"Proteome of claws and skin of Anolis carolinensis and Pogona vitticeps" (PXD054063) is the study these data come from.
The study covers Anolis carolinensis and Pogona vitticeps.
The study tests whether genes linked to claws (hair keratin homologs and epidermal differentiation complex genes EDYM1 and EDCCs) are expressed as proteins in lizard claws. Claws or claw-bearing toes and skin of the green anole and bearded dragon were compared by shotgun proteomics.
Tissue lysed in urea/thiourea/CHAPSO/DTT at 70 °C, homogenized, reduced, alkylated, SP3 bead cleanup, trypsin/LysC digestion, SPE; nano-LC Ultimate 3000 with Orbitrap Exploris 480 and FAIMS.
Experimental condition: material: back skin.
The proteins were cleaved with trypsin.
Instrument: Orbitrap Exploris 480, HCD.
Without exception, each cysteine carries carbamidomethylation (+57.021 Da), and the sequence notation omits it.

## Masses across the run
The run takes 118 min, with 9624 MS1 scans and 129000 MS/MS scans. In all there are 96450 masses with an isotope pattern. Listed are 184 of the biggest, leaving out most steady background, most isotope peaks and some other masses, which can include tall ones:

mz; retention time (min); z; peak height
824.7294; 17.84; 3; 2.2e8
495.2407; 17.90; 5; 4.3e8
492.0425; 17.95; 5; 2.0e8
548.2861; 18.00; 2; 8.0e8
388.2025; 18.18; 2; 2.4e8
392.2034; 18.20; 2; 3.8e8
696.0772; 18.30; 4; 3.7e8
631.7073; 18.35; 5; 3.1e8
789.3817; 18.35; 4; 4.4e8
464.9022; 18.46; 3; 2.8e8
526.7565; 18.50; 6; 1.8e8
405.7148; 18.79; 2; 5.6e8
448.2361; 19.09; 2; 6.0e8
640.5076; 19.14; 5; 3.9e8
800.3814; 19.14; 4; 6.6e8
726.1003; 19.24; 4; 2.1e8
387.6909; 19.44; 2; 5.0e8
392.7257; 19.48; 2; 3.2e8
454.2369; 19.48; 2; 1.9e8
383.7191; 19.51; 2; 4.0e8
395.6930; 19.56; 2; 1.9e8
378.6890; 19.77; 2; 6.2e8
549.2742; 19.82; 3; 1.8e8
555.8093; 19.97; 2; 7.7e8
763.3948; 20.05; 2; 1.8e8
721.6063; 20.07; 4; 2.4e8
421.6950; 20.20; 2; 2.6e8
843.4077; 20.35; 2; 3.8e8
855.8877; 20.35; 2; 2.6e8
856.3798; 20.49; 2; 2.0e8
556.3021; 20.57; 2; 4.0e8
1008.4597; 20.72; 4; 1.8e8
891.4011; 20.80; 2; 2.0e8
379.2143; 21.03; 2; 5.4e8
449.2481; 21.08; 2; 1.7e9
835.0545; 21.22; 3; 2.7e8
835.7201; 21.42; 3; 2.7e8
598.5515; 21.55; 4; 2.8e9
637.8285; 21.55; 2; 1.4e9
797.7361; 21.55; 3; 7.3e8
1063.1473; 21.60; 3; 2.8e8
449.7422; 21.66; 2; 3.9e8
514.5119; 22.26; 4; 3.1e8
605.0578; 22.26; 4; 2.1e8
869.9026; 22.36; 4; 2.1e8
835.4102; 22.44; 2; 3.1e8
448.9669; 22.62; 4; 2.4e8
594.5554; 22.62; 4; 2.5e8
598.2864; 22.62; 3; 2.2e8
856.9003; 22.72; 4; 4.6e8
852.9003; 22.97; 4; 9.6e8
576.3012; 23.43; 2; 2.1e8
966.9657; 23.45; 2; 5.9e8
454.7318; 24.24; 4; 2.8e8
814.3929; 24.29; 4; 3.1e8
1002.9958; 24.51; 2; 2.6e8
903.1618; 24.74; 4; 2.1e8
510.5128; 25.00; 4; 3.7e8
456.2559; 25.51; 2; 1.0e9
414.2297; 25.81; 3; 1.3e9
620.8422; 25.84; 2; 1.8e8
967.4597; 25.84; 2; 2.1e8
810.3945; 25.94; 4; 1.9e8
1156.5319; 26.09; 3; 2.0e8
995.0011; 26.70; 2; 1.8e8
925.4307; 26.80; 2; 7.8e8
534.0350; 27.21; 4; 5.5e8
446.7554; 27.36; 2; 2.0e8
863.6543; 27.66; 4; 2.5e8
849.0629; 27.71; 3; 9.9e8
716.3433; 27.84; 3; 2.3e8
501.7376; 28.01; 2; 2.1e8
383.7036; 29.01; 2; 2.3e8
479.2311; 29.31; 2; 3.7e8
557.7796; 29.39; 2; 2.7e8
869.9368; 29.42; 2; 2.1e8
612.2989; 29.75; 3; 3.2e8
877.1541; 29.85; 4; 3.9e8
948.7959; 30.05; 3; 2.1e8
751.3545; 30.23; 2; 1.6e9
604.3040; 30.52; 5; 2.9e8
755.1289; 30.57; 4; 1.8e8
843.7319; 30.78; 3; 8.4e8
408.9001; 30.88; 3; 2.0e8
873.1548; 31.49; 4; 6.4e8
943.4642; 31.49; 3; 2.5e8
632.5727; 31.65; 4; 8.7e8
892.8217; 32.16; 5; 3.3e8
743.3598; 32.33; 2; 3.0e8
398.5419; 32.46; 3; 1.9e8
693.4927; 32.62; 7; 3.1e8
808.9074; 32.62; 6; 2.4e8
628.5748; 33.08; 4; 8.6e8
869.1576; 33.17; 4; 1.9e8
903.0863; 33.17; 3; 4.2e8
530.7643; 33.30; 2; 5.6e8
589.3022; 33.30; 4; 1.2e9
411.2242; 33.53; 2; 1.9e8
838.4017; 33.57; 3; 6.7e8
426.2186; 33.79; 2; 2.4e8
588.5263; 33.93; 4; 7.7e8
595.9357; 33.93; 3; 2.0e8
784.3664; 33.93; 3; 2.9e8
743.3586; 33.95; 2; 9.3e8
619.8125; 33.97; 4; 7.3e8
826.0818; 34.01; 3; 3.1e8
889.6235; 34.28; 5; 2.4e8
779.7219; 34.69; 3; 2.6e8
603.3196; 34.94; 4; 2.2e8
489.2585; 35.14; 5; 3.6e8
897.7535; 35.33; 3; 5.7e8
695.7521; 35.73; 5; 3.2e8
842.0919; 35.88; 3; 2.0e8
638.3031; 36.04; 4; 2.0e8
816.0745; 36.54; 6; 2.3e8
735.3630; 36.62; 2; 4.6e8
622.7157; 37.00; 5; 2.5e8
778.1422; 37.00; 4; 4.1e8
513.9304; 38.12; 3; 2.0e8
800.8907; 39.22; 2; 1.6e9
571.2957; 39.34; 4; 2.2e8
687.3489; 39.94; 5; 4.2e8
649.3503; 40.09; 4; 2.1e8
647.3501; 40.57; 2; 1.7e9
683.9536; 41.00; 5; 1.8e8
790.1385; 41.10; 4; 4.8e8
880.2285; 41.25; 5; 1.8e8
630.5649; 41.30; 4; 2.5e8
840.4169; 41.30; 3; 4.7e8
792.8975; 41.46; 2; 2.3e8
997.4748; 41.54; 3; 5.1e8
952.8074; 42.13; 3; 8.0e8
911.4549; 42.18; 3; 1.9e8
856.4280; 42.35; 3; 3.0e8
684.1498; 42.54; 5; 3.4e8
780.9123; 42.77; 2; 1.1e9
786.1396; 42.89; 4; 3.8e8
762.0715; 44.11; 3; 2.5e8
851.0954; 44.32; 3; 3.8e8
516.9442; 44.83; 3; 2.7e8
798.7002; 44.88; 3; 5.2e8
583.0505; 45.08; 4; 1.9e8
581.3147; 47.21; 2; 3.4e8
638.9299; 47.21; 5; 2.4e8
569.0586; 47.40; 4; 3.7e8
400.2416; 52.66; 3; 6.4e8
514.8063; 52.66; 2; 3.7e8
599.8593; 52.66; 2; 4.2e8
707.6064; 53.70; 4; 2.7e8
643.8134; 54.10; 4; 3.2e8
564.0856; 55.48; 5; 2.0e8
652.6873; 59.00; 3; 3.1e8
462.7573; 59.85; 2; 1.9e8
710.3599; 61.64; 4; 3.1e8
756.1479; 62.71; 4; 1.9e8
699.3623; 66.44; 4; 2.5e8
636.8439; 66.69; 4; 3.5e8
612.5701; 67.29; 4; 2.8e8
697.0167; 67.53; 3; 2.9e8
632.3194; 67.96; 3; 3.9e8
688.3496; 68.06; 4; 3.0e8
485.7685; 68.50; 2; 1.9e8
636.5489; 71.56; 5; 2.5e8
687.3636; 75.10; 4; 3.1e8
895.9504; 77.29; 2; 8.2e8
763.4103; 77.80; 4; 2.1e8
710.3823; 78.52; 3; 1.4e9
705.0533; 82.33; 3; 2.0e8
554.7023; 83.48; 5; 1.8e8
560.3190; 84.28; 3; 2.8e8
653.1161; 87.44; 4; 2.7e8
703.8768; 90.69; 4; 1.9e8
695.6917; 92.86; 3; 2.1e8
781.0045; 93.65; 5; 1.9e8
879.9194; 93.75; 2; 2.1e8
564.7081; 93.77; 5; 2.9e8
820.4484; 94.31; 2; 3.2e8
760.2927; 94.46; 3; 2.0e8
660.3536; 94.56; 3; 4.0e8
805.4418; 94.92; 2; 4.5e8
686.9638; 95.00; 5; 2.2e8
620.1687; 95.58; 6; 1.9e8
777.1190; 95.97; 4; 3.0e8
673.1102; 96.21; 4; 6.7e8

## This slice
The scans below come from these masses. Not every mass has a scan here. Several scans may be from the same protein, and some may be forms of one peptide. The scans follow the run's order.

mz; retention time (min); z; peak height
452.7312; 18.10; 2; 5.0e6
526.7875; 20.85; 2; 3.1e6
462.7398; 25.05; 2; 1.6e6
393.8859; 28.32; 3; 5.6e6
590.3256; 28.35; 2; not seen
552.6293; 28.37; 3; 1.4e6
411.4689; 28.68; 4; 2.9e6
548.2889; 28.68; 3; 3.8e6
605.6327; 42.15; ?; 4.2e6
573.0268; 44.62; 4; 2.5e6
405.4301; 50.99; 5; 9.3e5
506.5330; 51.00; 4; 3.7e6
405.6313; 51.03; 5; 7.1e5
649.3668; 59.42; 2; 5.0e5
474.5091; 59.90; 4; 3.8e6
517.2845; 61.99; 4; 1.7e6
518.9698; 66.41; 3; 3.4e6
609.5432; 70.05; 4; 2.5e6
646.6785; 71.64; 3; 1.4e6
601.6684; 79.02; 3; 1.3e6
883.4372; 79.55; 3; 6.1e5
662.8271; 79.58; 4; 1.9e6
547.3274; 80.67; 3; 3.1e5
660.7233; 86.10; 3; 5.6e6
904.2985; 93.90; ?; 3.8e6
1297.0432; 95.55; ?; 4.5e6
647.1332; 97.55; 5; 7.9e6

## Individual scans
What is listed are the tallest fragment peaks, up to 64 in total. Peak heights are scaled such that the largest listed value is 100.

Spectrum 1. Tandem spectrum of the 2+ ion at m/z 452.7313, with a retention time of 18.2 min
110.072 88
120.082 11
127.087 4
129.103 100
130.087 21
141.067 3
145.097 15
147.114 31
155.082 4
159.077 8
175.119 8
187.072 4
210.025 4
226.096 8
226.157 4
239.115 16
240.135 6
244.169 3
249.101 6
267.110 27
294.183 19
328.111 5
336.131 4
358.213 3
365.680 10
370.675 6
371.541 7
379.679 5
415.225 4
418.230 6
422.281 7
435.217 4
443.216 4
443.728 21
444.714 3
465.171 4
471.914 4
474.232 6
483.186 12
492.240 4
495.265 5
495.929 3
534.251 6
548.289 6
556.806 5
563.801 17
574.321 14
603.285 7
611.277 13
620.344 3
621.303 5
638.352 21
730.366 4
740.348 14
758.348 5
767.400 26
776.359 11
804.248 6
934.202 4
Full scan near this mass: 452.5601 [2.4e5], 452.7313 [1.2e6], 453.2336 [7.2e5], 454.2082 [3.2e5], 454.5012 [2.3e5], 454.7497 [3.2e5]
Matched peaks: 147.114 [y1 +K], 294.183 [y2 +F], 422.281 [y3 +K], 638.352 [y5 +SE], 767.400 [y6 +E], 267.110 [b2 +HE], 483.186 [b4 +SE], 611.277 [b5 +K], 758.348 [b6 +F], 379.679 [b6^2], 129.103 [y1-H2O], 130.087 [y1-NH3], 620.344 [y5-H2O], 249.101 [b2-H2O], 336.131 [b3-H2O], 465.171 [b4-H2O], 740.348 [b6-H2O], 370.675 [b6-H2O^2], 239.115 [a2], 443.728 [parent-H2O^2], 110.072 [immonium H], 120.082 [immonium F]
Likeliest peptide: HESEKFK, probability 75%
Source protein: Nebulin isoform X1 (NEB, A0ABM5F1Q5), if the peptide is right

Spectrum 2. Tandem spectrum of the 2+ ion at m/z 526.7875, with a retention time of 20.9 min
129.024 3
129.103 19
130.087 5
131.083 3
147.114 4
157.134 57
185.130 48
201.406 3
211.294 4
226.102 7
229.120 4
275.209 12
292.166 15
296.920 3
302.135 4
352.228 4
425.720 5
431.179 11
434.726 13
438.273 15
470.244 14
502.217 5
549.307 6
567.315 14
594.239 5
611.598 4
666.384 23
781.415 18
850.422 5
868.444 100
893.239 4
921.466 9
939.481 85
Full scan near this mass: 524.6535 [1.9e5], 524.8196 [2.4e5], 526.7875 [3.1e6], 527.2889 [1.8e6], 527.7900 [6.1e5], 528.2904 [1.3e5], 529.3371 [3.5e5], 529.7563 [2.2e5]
Matched peaks: 147.114 [y1 +K], 275.209 [y2 +K], 438.273 [y3 +Y], 567.315 [y4 +E], 666.384 [y5 +V], 781.415 [y6 +D], 868.444 [y7 +S], 434.726 [y7^2], 939.481 [y8 +A], 470.244 [y8^2], 185.130 [b2 +IA], 129.103 [y1-H2O], 130.087 [y1-NH3], 549.307 [y4-H2O], 425.720 [y7-H2O^2], 921.466 [y8-H2O], 157.134 [a2], 229.120 [int. VE], 292.166 [int. YK], 302.135 [int. SDV], 431.179 [int. SDVE]
Likeliest peptide: IASDVEYKK, probability 99%
Source protein: Nebulin isoform X1 (NEB, A0ABM5F1Q5)

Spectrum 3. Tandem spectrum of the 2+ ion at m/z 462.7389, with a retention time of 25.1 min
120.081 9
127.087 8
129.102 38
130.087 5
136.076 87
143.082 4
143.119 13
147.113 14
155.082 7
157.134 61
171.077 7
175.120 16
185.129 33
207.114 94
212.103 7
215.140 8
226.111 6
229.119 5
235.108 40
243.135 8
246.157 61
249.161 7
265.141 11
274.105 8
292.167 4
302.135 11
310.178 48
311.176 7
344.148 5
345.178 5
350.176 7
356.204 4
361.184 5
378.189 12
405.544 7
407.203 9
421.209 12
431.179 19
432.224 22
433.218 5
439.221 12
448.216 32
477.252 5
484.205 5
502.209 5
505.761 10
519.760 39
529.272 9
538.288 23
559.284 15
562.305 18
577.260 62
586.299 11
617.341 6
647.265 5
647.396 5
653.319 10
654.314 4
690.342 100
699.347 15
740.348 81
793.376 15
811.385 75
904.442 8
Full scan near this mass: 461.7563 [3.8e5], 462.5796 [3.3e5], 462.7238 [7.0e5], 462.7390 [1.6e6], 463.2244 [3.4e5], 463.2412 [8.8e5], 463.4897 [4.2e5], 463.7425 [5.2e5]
Against scan 2, this peptide measures about 128.10 Da lighter. Shared peaks include scan 2's b2 and y1. Shifted by that mass: that scan's y3 to 310.178 (y2 here), y4 to 439.221 (y3 here), y5 to 538.288 (y4 here), y6 to 653.319 (y5 here), y7 to 740.348 (y6 here).
Matched peaks: 147.113 [y1 +K], 310.178 [y2 +Y], 439.221 [y3 +E], 538.288 [y4 +V], 653.319 [y5 +D], 740.348 [y6 +S], 811.385 [y7 +A], 185.129 [b2 +IA], 129.102 [y1-H2O], 130.087 [y1-NH3], 292.167 [y2-H2O], 421.209 [y3-H2O], 793.376 [y7-H2O], 157.134 [a2], 274.105 [int. ASD], 302.135 [int. SDV], 344.148 [int. DVE], 431.179 [int. SDVE], 136.076 [immonium Y]
Likeliest peptide: IASDVEYK, probability 99%
Source protein: Nebulin isoform X1 (NEB, A0ABM5F1Q5)

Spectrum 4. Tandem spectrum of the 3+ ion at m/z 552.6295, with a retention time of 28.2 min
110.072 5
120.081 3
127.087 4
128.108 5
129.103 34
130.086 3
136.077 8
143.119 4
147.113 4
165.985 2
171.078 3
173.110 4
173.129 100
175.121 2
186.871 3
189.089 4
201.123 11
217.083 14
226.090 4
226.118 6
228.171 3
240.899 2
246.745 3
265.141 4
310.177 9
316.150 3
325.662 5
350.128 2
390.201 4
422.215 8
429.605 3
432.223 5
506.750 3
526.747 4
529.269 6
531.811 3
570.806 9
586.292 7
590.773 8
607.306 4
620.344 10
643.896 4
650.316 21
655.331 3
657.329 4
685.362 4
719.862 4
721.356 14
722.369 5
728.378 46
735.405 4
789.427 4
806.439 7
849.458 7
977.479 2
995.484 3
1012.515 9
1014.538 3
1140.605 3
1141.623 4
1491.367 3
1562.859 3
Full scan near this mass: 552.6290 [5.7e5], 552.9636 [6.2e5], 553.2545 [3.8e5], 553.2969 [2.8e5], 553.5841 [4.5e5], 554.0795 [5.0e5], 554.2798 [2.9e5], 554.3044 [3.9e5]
Matched peaks: 147.113 [y1 +K], 390.201 [y3 +NE], 650.316 [y5 +PY], 325.662 [y5^2], 721.356 [y6 +A], 849.458 [y7 +K], 1012.515 [y8 +Y], 1140.605 [y9 +K], 570.806 [y9^2], 620.344 [y10^2 +V], 728.378 [y12^2 +SE], 201.123 [b2 +SI], 129.103 [y1-H2O], 130.086 [y1-NH3], 995.484 [y8-NH3], 719.862 [y12-NH3^2], 789.427 [b7-H2O], 173.129 [a2], 189.089 [int. SE-CO], 217.083 [int. SE], 228.171 [int. VK], 316.150 [int. SEV], 136.077 [immonium Y]
Likeliest peptide: SISEVKYKAPYNEK, probability 99%
Source protein: Nebulin isoform X1 (NEB, A0ABM5F1Q5)

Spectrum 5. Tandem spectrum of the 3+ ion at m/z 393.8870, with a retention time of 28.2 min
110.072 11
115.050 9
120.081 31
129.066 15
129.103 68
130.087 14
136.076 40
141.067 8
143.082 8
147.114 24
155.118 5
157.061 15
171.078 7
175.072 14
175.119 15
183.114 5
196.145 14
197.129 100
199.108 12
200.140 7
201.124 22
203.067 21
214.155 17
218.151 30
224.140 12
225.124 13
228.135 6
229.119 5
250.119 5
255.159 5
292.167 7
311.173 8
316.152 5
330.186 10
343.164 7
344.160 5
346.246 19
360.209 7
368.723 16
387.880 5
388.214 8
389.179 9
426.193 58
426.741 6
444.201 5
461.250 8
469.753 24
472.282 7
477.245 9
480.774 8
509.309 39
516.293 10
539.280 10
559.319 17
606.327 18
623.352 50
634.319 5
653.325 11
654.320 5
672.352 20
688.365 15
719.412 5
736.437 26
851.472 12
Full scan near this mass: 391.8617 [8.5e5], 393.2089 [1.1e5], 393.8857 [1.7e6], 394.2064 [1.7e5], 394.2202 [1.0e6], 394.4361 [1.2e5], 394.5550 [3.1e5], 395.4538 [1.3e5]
Matched peaks: 147.114 [y1 +K], 218.151 [y2 +A], 346.246 [y3 +K], 509.309 [y4 +Y], 255.159 [y4^2], 623.352 [y5 +N], 736.437 [y6 +L], 368.723 [y6^2], 851.472 [y7 +D], 469.753 [y8^2 +S], 129.103 [y1-H2O], 130.087 [y1-NH3], 200.140 [y2-H2O], 201.124 [y2-NH3], 606.327 [y5-NH3], 719.412 [y6-NH3], 360.209 [y6-NH3^2], 224.140 [b2-H2O], 225.124 [b2-NH3], 311.173 [b3-H2O], 539.280 [b5-H2O], 653.325 [b6-H2O], 654.320 [b6-NH3], 214.155 [a2], 387.880 [parent-H2O^3], 388.214 [parent-NH3^3], 175.072 [int. SD-CO], 203.067 [int. SD], 228.135 [int. LN], 229.119 [int. DL], 292.167 [int. YK], 316.152 [int. LSD], 343.164 [int. DLN], 477.245 [int. NYKA], 136.076 [immonium Y]
Likeliest peptide: QLSDLNYKAK, probability 99%
Source protein: Nebulin isoform X1 (NEB, A0ABM5F1Q5)

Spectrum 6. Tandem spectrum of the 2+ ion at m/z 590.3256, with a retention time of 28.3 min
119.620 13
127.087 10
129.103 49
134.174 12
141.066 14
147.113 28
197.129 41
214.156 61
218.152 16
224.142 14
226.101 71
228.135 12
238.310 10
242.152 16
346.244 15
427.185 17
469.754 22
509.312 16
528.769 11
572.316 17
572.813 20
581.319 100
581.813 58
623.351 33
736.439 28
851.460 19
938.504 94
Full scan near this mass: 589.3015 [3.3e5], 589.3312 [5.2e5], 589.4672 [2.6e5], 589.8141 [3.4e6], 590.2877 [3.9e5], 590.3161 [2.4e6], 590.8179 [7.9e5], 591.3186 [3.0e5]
Same neutral mass as scan 5, at another charge and at about the same time. Shared peaks include scan 5's y1, y2, y3, y4, y5, y6, y7 and y8^2.
Matched peaks: 147.113 [y1 +K], 218.152 [y2 +A], 346.244 [y3 +K], 509.312 [y4 +Y], 623.351 [y5 +N], 736.439 [y6 +L], 851.460 [y7 +D], 938.504 [y8 +S], 469.754 [y8^2], 242.152 [b2 +QL], 129.103 [y1-H2O], 224.142 [b2-H2O], 427.185 [b4-NH3], 214.156 [a2], 581.319 [parent-H2O^2], 581.813 [parent-NH3^2], 228.135 [int. LN]
Likeliest peptide: QLSDLNYKAK, probability 99%
Source protein: Nebulin isoform X1 (NEB, A0ABM5F1Q5)

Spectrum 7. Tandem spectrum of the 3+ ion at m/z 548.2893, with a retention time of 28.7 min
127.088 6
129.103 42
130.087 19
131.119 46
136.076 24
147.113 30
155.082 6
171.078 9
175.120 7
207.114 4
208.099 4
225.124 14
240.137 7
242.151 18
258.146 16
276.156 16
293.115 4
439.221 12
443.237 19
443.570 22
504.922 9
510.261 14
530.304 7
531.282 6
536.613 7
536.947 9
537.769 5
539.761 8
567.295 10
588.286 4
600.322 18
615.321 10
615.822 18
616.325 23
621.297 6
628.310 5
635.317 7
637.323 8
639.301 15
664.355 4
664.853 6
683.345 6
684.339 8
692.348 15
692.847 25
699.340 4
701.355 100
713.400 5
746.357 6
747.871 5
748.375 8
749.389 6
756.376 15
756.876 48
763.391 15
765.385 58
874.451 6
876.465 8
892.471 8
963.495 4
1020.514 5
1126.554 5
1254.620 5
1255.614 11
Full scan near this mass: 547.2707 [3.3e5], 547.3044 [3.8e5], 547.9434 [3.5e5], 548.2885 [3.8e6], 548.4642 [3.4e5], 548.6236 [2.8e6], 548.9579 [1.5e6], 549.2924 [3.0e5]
Matched peaks: 147.113 [y1 +K], 276.156 [y2 +E], 439.221 [y3 +Y], 510.261 [y4 +A], 639.301 [y5 +E], 600.322 [y9^2], 701.355 [y11^2 +SD], 765.385 [y12^2 +Q], 242.151 [b2 +LQ], 713.400 [b6], 876.465 [b7 +Y], 567.295 [b9^2 +KE], 129.103 [y1-H2O], 130.087 [y1-NH3], 258.146 [y2-H2O], 621.297 [y5-H2O], 749.389 [y6-H2O], 692.348 [y11-H2O^2], 692.847 [y11-NH3^2], 756.376 [y12-H2O^2], 756.876 [y12-NH3^2], 225.124 [b2-NH3], 293.115 [int. YE], 136.076 [immonium Y]
Likeliest peptide: LQSDRLYKEAYEK, probability 99%
Source protein: Nebulin isoform X1 (NEB, A0ABM5F1Q5)

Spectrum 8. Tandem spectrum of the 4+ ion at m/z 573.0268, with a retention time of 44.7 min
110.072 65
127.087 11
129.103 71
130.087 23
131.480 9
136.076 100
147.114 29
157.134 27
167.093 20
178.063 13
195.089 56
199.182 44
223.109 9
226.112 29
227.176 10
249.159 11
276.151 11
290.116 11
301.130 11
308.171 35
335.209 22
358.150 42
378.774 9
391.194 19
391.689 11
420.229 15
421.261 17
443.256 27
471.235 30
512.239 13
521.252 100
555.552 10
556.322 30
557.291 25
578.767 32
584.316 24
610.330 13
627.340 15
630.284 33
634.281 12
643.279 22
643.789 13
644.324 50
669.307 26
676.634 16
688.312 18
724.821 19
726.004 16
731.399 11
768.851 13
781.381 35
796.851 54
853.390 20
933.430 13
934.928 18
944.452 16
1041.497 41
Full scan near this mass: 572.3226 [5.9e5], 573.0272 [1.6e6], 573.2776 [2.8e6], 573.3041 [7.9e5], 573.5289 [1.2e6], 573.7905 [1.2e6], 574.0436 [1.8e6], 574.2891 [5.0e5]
Matched peaks: 147.114 [y1 +K], 420.229 [y3 +CI], 557.291 [y4 +H], 644.324 [y5 +S], 781.381 [y6 +H], 391.194 [y6^2], 944.452 [y7 +Y], 1041.497 [y8 +P], 521.252 [y8^2], 578.767 [y9^2 +D], 643.279 [y10^2 +E], 724.821 [y11^2 +Y], 796.851 [y13^2 +GS], 853.390 [y14^2 +I], 934.928 [y15^2 +Y], 669.307 [y16^3 +H], 688.312 [y17^3 +G], 726.004 [y18^3 +L], 227.176 [b2 +IL], 421.261 [b4 +GH], 584.316 [b5 +Y], 129.103 [y1-H2O], 130.087 [y1-NH3], 512.239 [y8-H2O^2], 634.281 [y10-H2O^2], 199.182 [a2], 167.093 [int. GH-CO], 195.089 [int. GH], 301.130 [int. HY], 308.171 [int. LGH], 358.150 [int. GHY], 471.235 [int. LGHY], 110.072 [immonium H], 136.076 [immonium Y]
Likeliest peptide: ILGHYIGSYEDPYHSHCIK, probability 99%
Source protein: Nebulin isoform X1 (NEB, A0ABM5F1Q5)

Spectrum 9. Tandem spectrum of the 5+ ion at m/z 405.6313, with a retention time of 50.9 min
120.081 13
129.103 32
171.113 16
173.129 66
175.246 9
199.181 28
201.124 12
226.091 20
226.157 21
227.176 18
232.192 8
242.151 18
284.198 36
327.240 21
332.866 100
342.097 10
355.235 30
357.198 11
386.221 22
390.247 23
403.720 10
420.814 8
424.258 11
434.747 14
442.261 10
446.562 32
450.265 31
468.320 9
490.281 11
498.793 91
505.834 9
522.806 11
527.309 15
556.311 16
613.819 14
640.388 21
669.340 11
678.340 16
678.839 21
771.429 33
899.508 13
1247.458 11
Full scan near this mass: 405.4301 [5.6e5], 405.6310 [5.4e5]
Matched peaks: 390.247 [y3 +SRK], 527.309 [y4 +H], 640.388 [y5 +L], 771.429 [y6 +M], 386.221 [y6^2], 450.265 [y7^2 +K], 498.793 [y8^2 +P], 332.866 [y8^3], 556.311 [y9^2 +D], 613.819 [y10^2 +D], 678.340 [y11^2 +E], 227.176 [b2 +LI], 284.198 [b3 +G], 355.235 [b4 +A], 468.320 [b5 +L], 129.103 [y1-H2O], 490.281 [y8-NH3^2], 669.340 [y11-H2O^2], 199.181 [a2], 327.240 [a4], 171.113 [int. IG], 173.129 [int. LS-CO], 201.124 [int. LS], 226.157 [int. PK], 242.151 [int. IGA], 357.198 [int. PKM], 678.839 [y11^2 M+1]
Likeliest peptide: LIGALSIEDDPKMLHSRK at M+1, probability 99%
Source protein: Nebulin isoform X1 (NEB, A0ABM5F1Q5)

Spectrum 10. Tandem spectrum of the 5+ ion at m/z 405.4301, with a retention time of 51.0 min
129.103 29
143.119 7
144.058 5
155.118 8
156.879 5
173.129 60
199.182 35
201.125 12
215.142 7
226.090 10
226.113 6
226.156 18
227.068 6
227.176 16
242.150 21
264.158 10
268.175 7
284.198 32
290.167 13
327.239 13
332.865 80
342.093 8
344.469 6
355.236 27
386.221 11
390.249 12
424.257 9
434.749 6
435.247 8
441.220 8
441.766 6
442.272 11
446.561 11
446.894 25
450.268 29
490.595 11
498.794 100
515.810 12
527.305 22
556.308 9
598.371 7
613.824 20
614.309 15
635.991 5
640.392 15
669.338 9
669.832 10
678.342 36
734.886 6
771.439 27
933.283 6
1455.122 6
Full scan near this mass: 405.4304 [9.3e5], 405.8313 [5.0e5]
Matched peaks: 390.249 [y3 +SRK], 527.305 [y4 +H], 264.158 [y4^2], 640.392 [y5 +L], 771.439 [y6 +M], 386.221 [y6^2], 450.268 [y7^2 +K], 498.794 [y8^2 +P], 332.865 [y8^3], 556.308 [y9^2 +D], 613.824 [y10^2 +D], 678.342 [y11^2 +E], 734.886 [y12^2 +I], 227.176 [b2 +LI], 284.198 [b3 +G], 355.236 [b4 +A], 129.103 [y1-H2O], 669.338 [y11-H2O^2], 669.832 [y11-NH3^2], 199.182 [a2], 327.239 [a4], 173.129 [int. LS-CO], 201.125 [int. LS], 226.156 [int. PK], 242.150 [int. IGA]
Likeliest peptide: LIGALSIEDDPKMLHSRK, probability 99%
Source protein: Nebulin isoform X1 (NEB, A0ABM5F1Q5)

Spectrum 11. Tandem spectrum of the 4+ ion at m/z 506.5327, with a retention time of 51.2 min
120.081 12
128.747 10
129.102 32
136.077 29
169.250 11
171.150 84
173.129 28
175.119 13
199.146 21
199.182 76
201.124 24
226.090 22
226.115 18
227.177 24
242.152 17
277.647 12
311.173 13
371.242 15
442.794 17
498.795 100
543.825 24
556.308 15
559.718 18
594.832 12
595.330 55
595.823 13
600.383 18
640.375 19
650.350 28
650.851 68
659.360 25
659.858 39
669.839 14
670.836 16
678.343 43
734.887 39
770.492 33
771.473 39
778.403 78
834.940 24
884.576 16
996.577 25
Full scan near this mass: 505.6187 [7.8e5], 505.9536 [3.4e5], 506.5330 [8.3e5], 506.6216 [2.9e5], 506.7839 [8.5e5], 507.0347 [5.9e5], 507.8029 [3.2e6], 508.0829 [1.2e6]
Same neutral mass as scan 10, at another charge and at about the same time. The peaks in common include that scan's b2, y8^2, y9^2, y11^2 and y12^2.
Matched peaks: 996.577 [y8], 498.795 [y8^2], 556.308 [y9^2 +D], 678.343 [y11^2 +ED], 734.887 [y12^2 +I], 778.403 [y13^2 +S], 834.940 [y14^2 +L], 227.177 [b2 +LI], 129.102 [y1-H2O], 199.182 [a2], 242.152 [int. IGA]
Likeliest peptide: LIGALSIEDDPKMLHSRK, probability 90%
Source protein: Nebulin isoform X1 (NEB, A0ABM5F1Q5)

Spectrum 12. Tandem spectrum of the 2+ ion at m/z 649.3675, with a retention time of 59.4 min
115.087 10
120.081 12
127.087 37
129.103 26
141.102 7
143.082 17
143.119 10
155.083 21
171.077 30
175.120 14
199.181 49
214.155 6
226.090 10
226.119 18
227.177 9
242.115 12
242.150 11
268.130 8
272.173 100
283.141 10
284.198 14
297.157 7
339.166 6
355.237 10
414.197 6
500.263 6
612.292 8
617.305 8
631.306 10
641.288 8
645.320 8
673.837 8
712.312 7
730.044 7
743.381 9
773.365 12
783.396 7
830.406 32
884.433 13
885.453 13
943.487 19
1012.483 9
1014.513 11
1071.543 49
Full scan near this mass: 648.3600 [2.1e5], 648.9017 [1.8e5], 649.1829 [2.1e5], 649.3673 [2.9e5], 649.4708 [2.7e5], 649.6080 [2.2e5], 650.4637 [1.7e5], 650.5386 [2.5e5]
Matched peaks: 175.120 [y1 +R], 272.173 [y2 +P], 743.381 [y6], 830.406 [y7 +S], 943.487 [y8 +L], 1014.513 [y9 +A], 1071.543 [y10 +G], 227.177 [b2 +LI], 284.198 [b3 +G], 355.237 [b4 +A], 199.181 [a2], 214.155 [int. IQ-CO], 242.150 [int. IQ]
Likeliest peptide: LIGALSIQDDPR, probability 90%
Source protein: Nebulin isoform X1 (NEB, A0ABM5F1Q5)

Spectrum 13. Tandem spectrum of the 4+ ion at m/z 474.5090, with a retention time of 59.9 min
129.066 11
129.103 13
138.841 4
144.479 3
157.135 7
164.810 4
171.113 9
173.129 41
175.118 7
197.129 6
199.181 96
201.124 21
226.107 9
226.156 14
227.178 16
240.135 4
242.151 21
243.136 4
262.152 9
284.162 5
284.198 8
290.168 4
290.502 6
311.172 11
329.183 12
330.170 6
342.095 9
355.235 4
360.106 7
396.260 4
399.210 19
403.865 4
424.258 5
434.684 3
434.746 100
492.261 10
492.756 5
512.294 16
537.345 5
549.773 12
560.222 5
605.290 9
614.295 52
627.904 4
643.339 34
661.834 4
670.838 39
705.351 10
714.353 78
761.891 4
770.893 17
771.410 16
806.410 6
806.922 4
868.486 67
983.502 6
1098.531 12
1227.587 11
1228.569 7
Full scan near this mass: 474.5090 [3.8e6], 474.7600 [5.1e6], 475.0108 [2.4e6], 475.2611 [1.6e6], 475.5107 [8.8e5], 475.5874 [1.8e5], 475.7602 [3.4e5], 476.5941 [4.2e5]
Against scan 11, this peptide measures about 128.09 Da lighter. Recurring here: scan 11's b2. Shifted by that mass, divided by the ion's charge: scan 11's y8 to 868.486 (y7 here), y8^2 to 434.746 (y7^2 here), y9^2 to 492.261 (y8^2 here), y11^2 to 614.295 (y10^2 here), y12^2 to 670.838 (y11^2 here).
Matched peaks: 175.118 [y1 +R], 262.152 [y2 +S], 399.210 [y3 +H], 512.294 [y4 +L], 643.339 [y5 +M], 868.486 [y7 +PK], 434.746 [y7^2], 290.168 [y7^3], 983.502 [y8 +D], 492.261 [y8^2], 1098.531 [y9 +D], 549.773 [y9^2], 1227.587 [y10 +E], 614.295 [y10^2], 670.838 [y11^2 +I], 714.353 [y12^2 +S], 770.893 [y13^2 +L], 806.410 [y14^2 +A], 227.178 [b2 +LI], 284.198 [b3 +G], 355.235 [b4 +A], 605.290 [y10-H2O^2], 661.834 [y11-H2O^2], 705.351 [y12-H2O^2], 761.891 [y13-H2O^2], 537.345 [b6-H2O], 199.181 [a2], 129.066 [int. GA], 171.113 [int. IG], 173.129 [int. LS-CO], 201.124 [int. LS], 226.156 [int. PK], 242.151 [int. IGA], 243.136 [int. IE], 329.183 [int. GALS], 342.095 [int. EDD-H2O], 360.106 [int. EDD]
Likeliest peptide: LIGALSIEDDPKMLHSR, probability 99%
Source protein: Nebulin isoform X1 (NEB, A0ABM5F1Q5)

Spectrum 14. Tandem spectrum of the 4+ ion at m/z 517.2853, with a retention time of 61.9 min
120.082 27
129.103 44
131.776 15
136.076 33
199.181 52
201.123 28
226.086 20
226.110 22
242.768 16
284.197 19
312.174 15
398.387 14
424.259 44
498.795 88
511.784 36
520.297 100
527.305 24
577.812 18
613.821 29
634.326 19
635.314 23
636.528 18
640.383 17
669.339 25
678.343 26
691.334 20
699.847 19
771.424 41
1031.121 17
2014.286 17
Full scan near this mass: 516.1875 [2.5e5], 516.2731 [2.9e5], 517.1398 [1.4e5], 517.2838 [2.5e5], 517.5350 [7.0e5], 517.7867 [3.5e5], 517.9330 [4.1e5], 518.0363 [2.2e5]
Matched peaks: 527.305 [y4], 640.383 [y5 +L], 771.424 [y6 +M], 520.297 [y8^2 +PK[Carbamyl]], 577.812 [y9^2 +D], 635.314 [y10^2 +D], 699.847 [y11^2 +E], 284.197 [b3 +LIG], 129.103 [y1-H2O], 511.784 [y8-NH3^2], 691.334 [y11-NH3^2], 199.181 [a2], 201.123 [int. LS]
Likeliest peptide: LIGALSIEDDPK[Carbamyl]MLHSRK, probability 35%
Source protein: Nebulin isoform X1 (NEB, A0ABM5F1Q5), if the peptide is right

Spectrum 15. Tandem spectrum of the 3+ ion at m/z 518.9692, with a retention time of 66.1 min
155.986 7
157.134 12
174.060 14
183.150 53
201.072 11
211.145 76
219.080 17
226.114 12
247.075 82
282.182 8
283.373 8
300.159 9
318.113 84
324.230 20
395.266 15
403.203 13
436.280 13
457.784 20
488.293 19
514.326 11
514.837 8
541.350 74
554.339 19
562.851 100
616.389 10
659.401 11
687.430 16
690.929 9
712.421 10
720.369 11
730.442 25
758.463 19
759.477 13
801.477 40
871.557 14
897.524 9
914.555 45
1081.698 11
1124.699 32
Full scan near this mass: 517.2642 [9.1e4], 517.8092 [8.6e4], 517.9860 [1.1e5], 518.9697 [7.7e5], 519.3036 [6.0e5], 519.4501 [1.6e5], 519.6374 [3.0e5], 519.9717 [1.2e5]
Matched peaks: 488.293 [y4], 659.401 [y5 +K[Carbamyl]], 730.442 [y6 +A], 801.477 [y7 +A], 914.555 [y8 +L], 457.784 [y8^2], 514.326 [y9^2 +I], 1124.699 [y10 +P], 562.851 [y10^2], 712.421 [y13^2 +DAI], 247.075 [b2 +MD], 318.113 [b3 +A], 897.524 [y8-NH3], 554.339 [y10-NH3^2], 219.080 [a2], 183.150 [int. IP-CO], 211.145 [int. IP], 282.182 [int. AIP], 300.159 [int. DAI], 324.230 [int. IPI], 395.266 [int. AIPI]
Likeliest peptide: MDAIPILAAK[Carbamyl]ANRK, probability 45%; else MDAIPIIAAK[Carbamyl]ANRK, probability 45%
The sequence fits with Ile and with Leu.
Source protein: Nebulin isoform X1 (NEB, A0ABM5F1Q5)

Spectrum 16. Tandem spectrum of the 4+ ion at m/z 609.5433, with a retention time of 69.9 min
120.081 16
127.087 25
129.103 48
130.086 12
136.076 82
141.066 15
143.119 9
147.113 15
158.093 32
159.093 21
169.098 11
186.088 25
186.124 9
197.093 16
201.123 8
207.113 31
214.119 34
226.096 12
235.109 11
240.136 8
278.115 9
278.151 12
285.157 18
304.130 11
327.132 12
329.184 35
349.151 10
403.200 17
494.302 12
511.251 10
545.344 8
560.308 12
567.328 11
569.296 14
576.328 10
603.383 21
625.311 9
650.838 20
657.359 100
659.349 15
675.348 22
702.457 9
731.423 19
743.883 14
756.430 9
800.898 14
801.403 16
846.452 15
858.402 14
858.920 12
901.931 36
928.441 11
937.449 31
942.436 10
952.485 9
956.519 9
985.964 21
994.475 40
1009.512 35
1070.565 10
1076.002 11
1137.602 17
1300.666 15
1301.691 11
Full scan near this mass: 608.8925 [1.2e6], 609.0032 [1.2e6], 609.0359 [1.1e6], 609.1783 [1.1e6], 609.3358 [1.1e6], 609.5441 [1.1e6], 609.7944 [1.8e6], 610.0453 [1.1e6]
Matched peaks: 147.113 [y1 +K], 545.344 [y4 +ERL], 731.423 [y5 +W], 846.452 [y6 +D], 1009.512 [y7 +Y], 1137.602 [y8 +K], 569.296 [y8^2], 1300.666 [y9 +Y], 650.838 [y9^2], 743.883 [y10^2 +W], 800.898 [y11^2 +N], 858.402 [y12^2 +D], 901.931 [y13^2 +S], 937.449 [y14^2 +A], 625.311 [y14^3], 994.475 [y15^2 +N], 1076.002 [y16^2 +Y], 214.119 [b2 +VN], 285.157 [b3 +A], 129.103 [y1-H2O], 130.086 [y1-NH3], 560.308 [y8-H2O^2], 928.441 [y14-H2O^2], 985.964 [y15-NH3^2], 197.093 [b2-NH3], 186.124 [a2], 158.093 [int. NA-CO], 186.088 [int. NA], 207.113 [int. AY-CO], 235.109 [int. AY], 278.115 [int. YN], 349.151 [int. NAY], 136.076 [immonium Y], 159.093 [immonium W], 801.403 [y11^2 M+1]
Likeliest peptide: VNAYNASDNWYKYDWERLK, probability 99%
Source protein: Nebulin isoform X1 (NEB, A0ABM5F1Q5)

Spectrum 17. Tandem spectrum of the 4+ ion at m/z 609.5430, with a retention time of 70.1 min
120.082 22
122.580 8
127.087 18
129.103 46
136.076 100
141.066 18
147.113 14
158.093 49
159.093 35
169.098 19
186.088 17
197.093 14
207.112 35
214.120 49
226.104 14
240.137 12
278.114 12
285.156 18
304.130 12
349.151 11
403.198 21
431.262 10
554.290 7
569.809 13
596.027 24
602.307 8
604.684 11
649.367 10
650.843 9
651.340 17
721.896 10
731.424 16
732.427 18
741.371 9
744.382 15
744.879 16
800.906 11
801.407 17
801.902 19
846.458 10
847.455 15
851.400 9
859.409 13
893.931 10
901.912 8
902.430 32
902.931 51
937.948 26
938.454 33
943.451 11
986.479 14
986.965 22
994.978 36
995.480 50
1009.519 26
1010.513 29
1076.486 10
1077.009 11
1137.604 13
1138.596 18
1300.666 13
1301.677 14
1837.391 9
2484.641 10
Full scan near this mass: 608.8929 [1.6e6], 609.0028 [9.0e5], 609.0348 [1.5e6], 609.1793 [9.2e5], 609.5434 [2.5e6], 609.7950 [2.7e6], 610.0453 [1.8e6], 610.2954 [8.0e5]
Same precursor as scan 16 and at about the same time. The peaks in common include that scan's y5, y6, y7, y8, y9, y9^2, y11^2 and y13^2.
Matched peaks: 147.113 [y1 +K], 731.424 [y5], 846.458 [y6 +D], 1009.519 [y7 +Y], 1137.604 [y8 +K], 1300.666 [y9 +Y], 650.843 [y9^2], 800.906 [y11^2 +NW], 901.912 [y13^2 +SD], 214.120 [b2 +VN], 285.156 [b3 +A], 129.103 [y1-H2O], 197.093 [b2-NH3], 349.151 [int. NAY], 136.076 [immonium Y], 159.093 [immonium W], 801.407 [y11^2 M+1], 801.902 [y11^2 M+2], 1010.513 [y7 M+1], 1301.677 [y9 M+1]
Likeliest peptide: VNAYNASDNWYKYDWERLK, probability 99%
Source protein: Nebulin isoform X1 (NEB, A0ABM5F1Q5)

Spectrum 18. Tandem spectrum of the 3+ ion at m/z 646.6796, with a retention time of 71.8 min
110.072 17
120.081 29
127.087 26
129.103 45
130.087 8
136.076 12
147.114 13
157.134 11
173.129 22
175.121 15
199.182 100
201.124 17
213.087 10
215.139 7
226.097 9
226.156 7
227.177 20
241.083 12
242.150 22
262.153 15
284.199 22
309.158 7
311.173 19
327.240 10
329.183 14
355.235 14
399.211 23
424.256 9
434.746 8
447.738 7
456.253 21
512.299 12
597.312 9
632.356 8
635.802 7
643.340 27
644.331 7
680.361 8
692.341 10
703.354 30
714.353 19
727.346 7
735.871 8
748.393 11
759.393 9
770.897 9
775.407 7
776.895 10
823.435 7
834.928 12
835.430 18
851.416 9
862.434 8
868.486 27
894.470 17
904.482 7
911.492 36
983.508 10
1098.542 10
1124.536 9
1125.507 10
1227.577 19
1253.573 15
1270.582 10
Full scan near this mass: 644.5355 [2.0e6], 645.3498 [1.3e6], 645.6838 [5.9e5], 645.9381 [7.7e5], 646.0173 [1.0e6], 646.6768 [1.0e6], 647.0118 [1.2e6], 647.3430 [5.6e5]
Matched peaks: no assignments
Likeliest peptide: not identified

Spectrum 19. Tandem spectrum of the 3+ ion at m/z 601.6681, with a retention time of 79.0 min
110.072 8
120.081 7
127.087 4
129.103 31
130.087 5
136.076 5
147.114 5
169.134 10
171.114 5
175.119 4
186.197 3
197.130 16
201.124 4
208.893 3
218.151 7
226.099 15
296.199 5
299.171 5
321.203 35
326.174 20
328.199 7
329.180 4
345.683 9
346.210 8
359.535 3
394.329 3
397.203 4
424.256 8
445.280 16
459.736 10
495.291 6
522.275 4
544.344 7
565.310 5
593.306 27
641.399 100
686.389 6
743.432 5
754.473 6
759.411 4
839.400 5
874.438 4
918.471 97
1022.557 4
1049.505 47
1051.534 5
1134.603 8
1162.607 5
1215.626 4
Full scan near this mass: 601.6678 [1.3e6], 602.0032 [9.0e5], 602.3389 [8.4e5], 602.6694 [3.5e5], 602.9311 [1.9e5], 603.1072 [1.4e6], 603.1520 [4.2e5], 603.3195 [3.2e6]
Matched peaks: 147.114 [y1 +K], 218.151 [y2 +A], 346.210 [y3 +Q], 445.280 [y4 +V], 544.344 [y5 +V], 641.399 [y6 +P], 321.203 [y6^2], 754.473 [y7 +I], 522.275 [b4], 593.306 [b5 +A], 345.683 [b6^2 +P], 918.471 [b8 +LD], 459.736 [b8^2], 1049.505 [b9 +M], 1162.607 [b10 +I], 129.103 [y1-H2O], 130.087 [y1-NH3], 201.124 [y2-NH3], 328.199 [y3-H2O], 329.180 [y3-NH3], 565.310 [a5], 1134.603 [a10], 169.134 [int. PV-CO], 197.130 [int. PV], 296.199 [int. PVV], 299.171 [int. VQA], 326.174 [int. PLD], 424.256 [int. PVVQ], 495.291 [int. PVVQA], 136.076 [immonium Y]
Likeliest peptide: TRYTAPLDMIPVVQAK, probability 99%
Source protein: Nebulin isoform X1 (NEB, A0ABM5F1Q5)

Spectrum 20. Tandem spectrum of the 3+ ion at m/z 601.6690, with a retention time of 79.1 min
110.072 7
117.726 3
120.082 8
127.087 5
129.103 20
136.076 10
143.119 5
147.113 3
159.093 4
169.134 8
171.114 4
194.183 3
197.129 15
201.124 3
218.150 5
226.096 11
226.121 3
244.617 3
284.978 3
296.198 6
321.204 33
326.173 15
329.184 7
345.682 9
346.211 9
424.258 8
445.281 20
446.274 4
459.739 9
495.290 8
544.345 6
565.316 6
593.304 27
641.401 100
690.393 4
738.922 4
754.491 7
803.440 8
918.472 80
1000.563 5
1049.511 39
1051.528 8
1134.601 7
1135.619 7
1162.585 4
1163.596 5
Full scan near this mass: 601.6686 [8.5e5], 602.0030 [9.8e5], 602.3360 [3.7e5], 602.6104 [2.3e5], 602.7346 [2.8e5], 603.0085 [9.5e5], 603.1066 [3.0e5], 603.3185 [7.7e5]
The same precursor as scan 19 and at about the same time. Recurring here: that scan's b10, y1, y2, y3, y4, y5, y6 and y6^2.
Matched peaks: 147.113 [y1 +K], 218.150 [y2 +A], 346.211 [y3 +Q], 445.281 [y4 +V], 544.345 [y5 +V], 641.401 [y6 +P], 321.204 [y6^2], 754.491 [y7 +I], 1000.563 [y9 +DM], 593.304 [b5], 345.682 [b6^2 +P], 803.440 [b7 +L], 918.472 [b8 +D], 459.739 [b8^2], 1049.511 [b9 +M], 1162.585 [b10 +I], 129.103 [y1-H2O], 201.124 [y2-NH3], 329.184 [y3-NH3], 1134.601 [a10], 169.134 [int. PV-CO], 197.129 [int. PV], 296.198 [int. PVV], 326.173 [int. PLD], 424.258 [int. PVVQ], 136.076 [immonium Y], 1163.596 [b10 M+1]
Likeliest peptide: TRYTAPLDMIPVVQAK, probability 99%
Source protein: Nebulin isoform X1 (NEB, A0ABM5F1Q5)

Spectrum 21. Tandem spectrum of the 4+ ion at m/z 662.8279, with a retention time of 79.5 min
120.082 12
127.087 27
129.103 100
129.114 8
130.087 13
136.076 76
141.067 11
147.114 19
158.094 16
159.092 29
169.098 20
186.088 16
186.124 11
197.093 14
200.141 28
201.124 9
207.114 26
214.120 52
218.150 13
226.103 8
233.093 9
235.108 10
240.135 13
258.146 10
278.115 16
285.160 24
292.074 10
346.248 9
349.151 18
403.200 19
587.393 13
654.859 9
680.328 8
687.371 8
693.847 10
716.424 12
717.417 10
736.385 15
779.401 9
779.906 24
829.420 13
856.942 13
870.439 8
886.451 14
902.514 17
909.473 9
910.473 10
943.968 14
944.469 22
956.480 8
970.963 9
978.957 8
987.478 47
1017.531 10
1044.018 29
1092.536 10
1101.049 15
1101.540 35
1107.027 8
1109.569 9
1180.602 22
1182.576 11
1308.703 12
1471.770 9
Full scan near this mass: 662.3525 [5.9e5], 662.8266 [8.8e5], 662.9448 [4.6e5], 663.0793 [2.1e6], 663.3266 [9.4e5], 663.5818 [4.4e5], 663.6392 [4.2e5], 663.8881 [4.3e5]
Matched peaks: 147.114 [y1 +K], 218.150 [y2 +A], 346.248 [y3 +K], 587.393 [y5 +QL], 716.424 [y6 +E], 902.514 [y7 +W], 1017.531 [y8 +D], 1180.602 [y9 +Y], 1308.703 [y10 +K], 654.859 [y10^2], 1471.770 [y11 +Y], 736.385 [y11^2], 829.420 [y12^2 +W], 886.451 [y13^2 +N], 943.968 [y14^2 +D], 987.478 [y15^2 +S], 1044.018 [y16^2 +L], 1101.049 [y17^2 +N], 1182.576 [y18^2 +Y], 214.120 [b2 +VN], 285.160 [b3 +A], 129.103 [y1-H2O], 130.087 [y1-NH3], 200.141 [y2-H2O], 201.124 [y2-NH3], 978.957 [y15-NH3^2], 1092.536 [y17-NH3^2], 197.093 [b2-NH3], 186.124 [a2], 158.094 [int. NA-CO], 186.088 [int. NA], 207.114 [int. AY-CO], 235.108 [int. AY], 278.115 [int. YN], 349.151 [int. NAY], 136.076 [immonium Y], 159.092 [immonium W], 944.469 [y14^2 M+1]
Likeliest peptide: VNAYNLSDNWYKYDWEQLKAK, probability 99%
Source protein: Nebulin isoform X1 (NEB, A0ABM5F1Q5)

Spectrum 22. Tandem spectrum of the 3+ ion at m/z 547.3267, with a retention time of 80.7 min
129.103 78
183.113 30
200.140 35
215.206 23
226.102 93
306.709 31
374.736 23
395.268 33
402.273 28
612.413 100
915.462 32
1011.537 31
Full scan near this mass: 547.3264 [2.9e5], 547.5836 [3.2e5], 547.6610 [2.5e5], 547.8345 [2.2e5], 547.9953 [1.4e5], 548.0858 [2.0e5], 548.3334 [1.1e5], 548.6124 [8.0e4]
Matched peaks: 402.273 [y4], 612.413 [y6 +PI], 306.709 [y6^2], 915.462 [b8], 129.103 [y1-H2O], 1011.537 [b9-NH3], 200.140 [a2], 395.268 [int. AIPI]
Likeliest peptide: QVEIKMDAIPIIAAK, probability 60%
Source protein: Nebulin isoform X1 (NEB, A0ABM5F1Q5), if the peptide is right

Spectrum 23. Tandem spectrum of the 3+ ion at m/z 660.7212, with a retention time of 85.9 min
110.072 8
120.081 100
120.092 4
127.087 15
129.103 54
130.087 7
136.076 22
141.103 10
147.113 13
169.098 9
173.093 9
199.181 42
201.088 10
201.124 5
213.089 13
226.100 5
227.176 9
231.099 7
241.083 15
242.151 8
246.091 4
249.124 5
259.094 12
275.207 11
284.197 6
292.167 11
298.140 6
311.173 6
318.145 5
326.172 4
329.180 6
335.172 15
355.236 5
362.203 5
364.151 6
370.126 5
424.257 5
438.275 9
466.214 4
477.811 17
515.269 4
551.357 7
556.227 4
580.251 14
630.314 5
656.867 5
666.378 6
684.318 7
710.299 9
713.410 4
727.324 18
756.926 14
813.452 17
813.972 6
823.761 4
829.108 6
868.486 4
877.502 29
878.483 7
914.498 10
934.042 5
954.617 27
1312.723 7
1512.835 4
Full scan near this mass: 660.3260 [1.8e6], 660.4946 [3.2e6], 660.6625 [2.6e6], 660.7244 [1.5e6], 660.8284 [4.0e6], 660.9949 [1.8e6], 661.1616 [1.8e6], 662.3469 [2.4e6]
Compared with scan 12, this peptide measures about 682.42 Da heavier. The peaks in common include scan 12's b2, b3 and b4. Shifted by that mass: that scan's y7 to 1512.835 (y13 here).
Matched peaks: 147.113 [y1 +K], 362.203 [y3 +SQ], 954.617 [y8], 477.811 [y8^2], 1312.723 [y11 +QDD], 656.867 [y11^2], 713.410 [y12^2 +I], 1512.835 [y13 +S], 756.926 [y13^2], 877.502 [y16^2 +GAL], 934.042 [y17^2 +I], 227.176 [b2 +LI], 284.197 [b3 +G], 355.236 [b4 +A], 129.103 [y1-H2O], 130.087 [y1-NH3], 173.093 [y3-NH3^2], 868.486 [y16-H2O^2], 199.181 [a2], 242.151 [int. IGA]
Likeliest peptide: LIGALSIQDDPRLLLSQK, probability 99%
Source protein: Nebulin isoform X1 (NEB, A0ABM5F1Q5)

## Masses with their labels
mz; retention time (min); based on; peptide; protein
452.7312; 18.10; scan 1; HESEKFK (uncertain); NEB, if the peptide is right
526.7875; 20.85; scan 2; IASDVEYKK; NEB
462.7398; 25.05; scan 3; IASDVEYK; NEB
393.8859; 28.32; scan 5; QLSDLNYKAK; NEB
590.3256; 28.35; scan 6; QLSDLNYKAK; NEB
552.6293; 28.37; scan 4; SISEVKYKAPYNEK; NEB
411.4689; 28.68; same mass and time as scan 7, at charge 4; LQSDRLYKEAYEK; NEB
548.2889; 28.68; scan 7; LQSDRLYKEAYEK; NEB
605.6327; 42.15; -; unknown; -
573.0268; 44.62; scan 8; ILGHYIGSYEDPYHSHCIK; NEB
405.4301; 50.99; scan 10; LIGALSIEDDPKMLHSRK; NEB
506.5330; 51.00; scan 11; LIGALSIEDDPKMLHSRK; NEB
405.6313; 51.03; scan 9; LIGALSIEDDPKMLHSRK at M+1; NEB
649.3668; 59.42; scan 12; LIGALSIQDDPR; NEB
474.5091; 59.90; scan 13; LIGALSIEDDPKMLHSR; NEB
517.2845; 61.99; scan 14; LIGALSIEDDPK[Carbamyl]MLHSRK (only a guess); NEB, if the peptide is right
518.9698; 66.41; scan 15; MDAIPILAAK[Carbamyl]ANRK (I or L uncertain); NEB
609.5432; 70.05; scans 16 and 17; VNAYNASDNWYKYDWERLK; NEB
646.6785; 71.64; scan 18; unknown; -
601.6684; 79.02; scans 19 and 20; TRYTAPLDMIPVVQAK; NEB
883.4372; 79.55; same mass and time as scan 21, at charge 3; VNAYNLSDNWYKYDWEQLKAK; NEB
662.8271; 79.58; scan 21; VNAYNLSDNWYKYDWEQLKAK; NEB
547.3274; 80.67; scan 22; QVEIKMDAIPIIAAK (uncertain); NEB, if the peptide is right
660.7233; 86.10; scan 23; LIGALSIQDDPRLLLSQK; NEB
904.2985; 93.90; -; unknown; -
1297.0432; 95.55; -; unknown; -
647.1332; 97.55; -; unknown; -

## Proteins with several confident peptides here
- Scans 2, 3, 4, 5, 6, 7, 8, 9, 10, 11, 12, 13, 15, 16, 17, 19, 20, 21 and 23: 14 peptides of Nebulin isoform X1 (NEB, A0ABM5F1Q5). These scans cover residues 516-525, 547-565, 573-595, 604-621, 625-637, 659-691, 794-814, 851-868 and 887-902 of its 7282 residues. Scans 1, 14 and 22 may belong here too.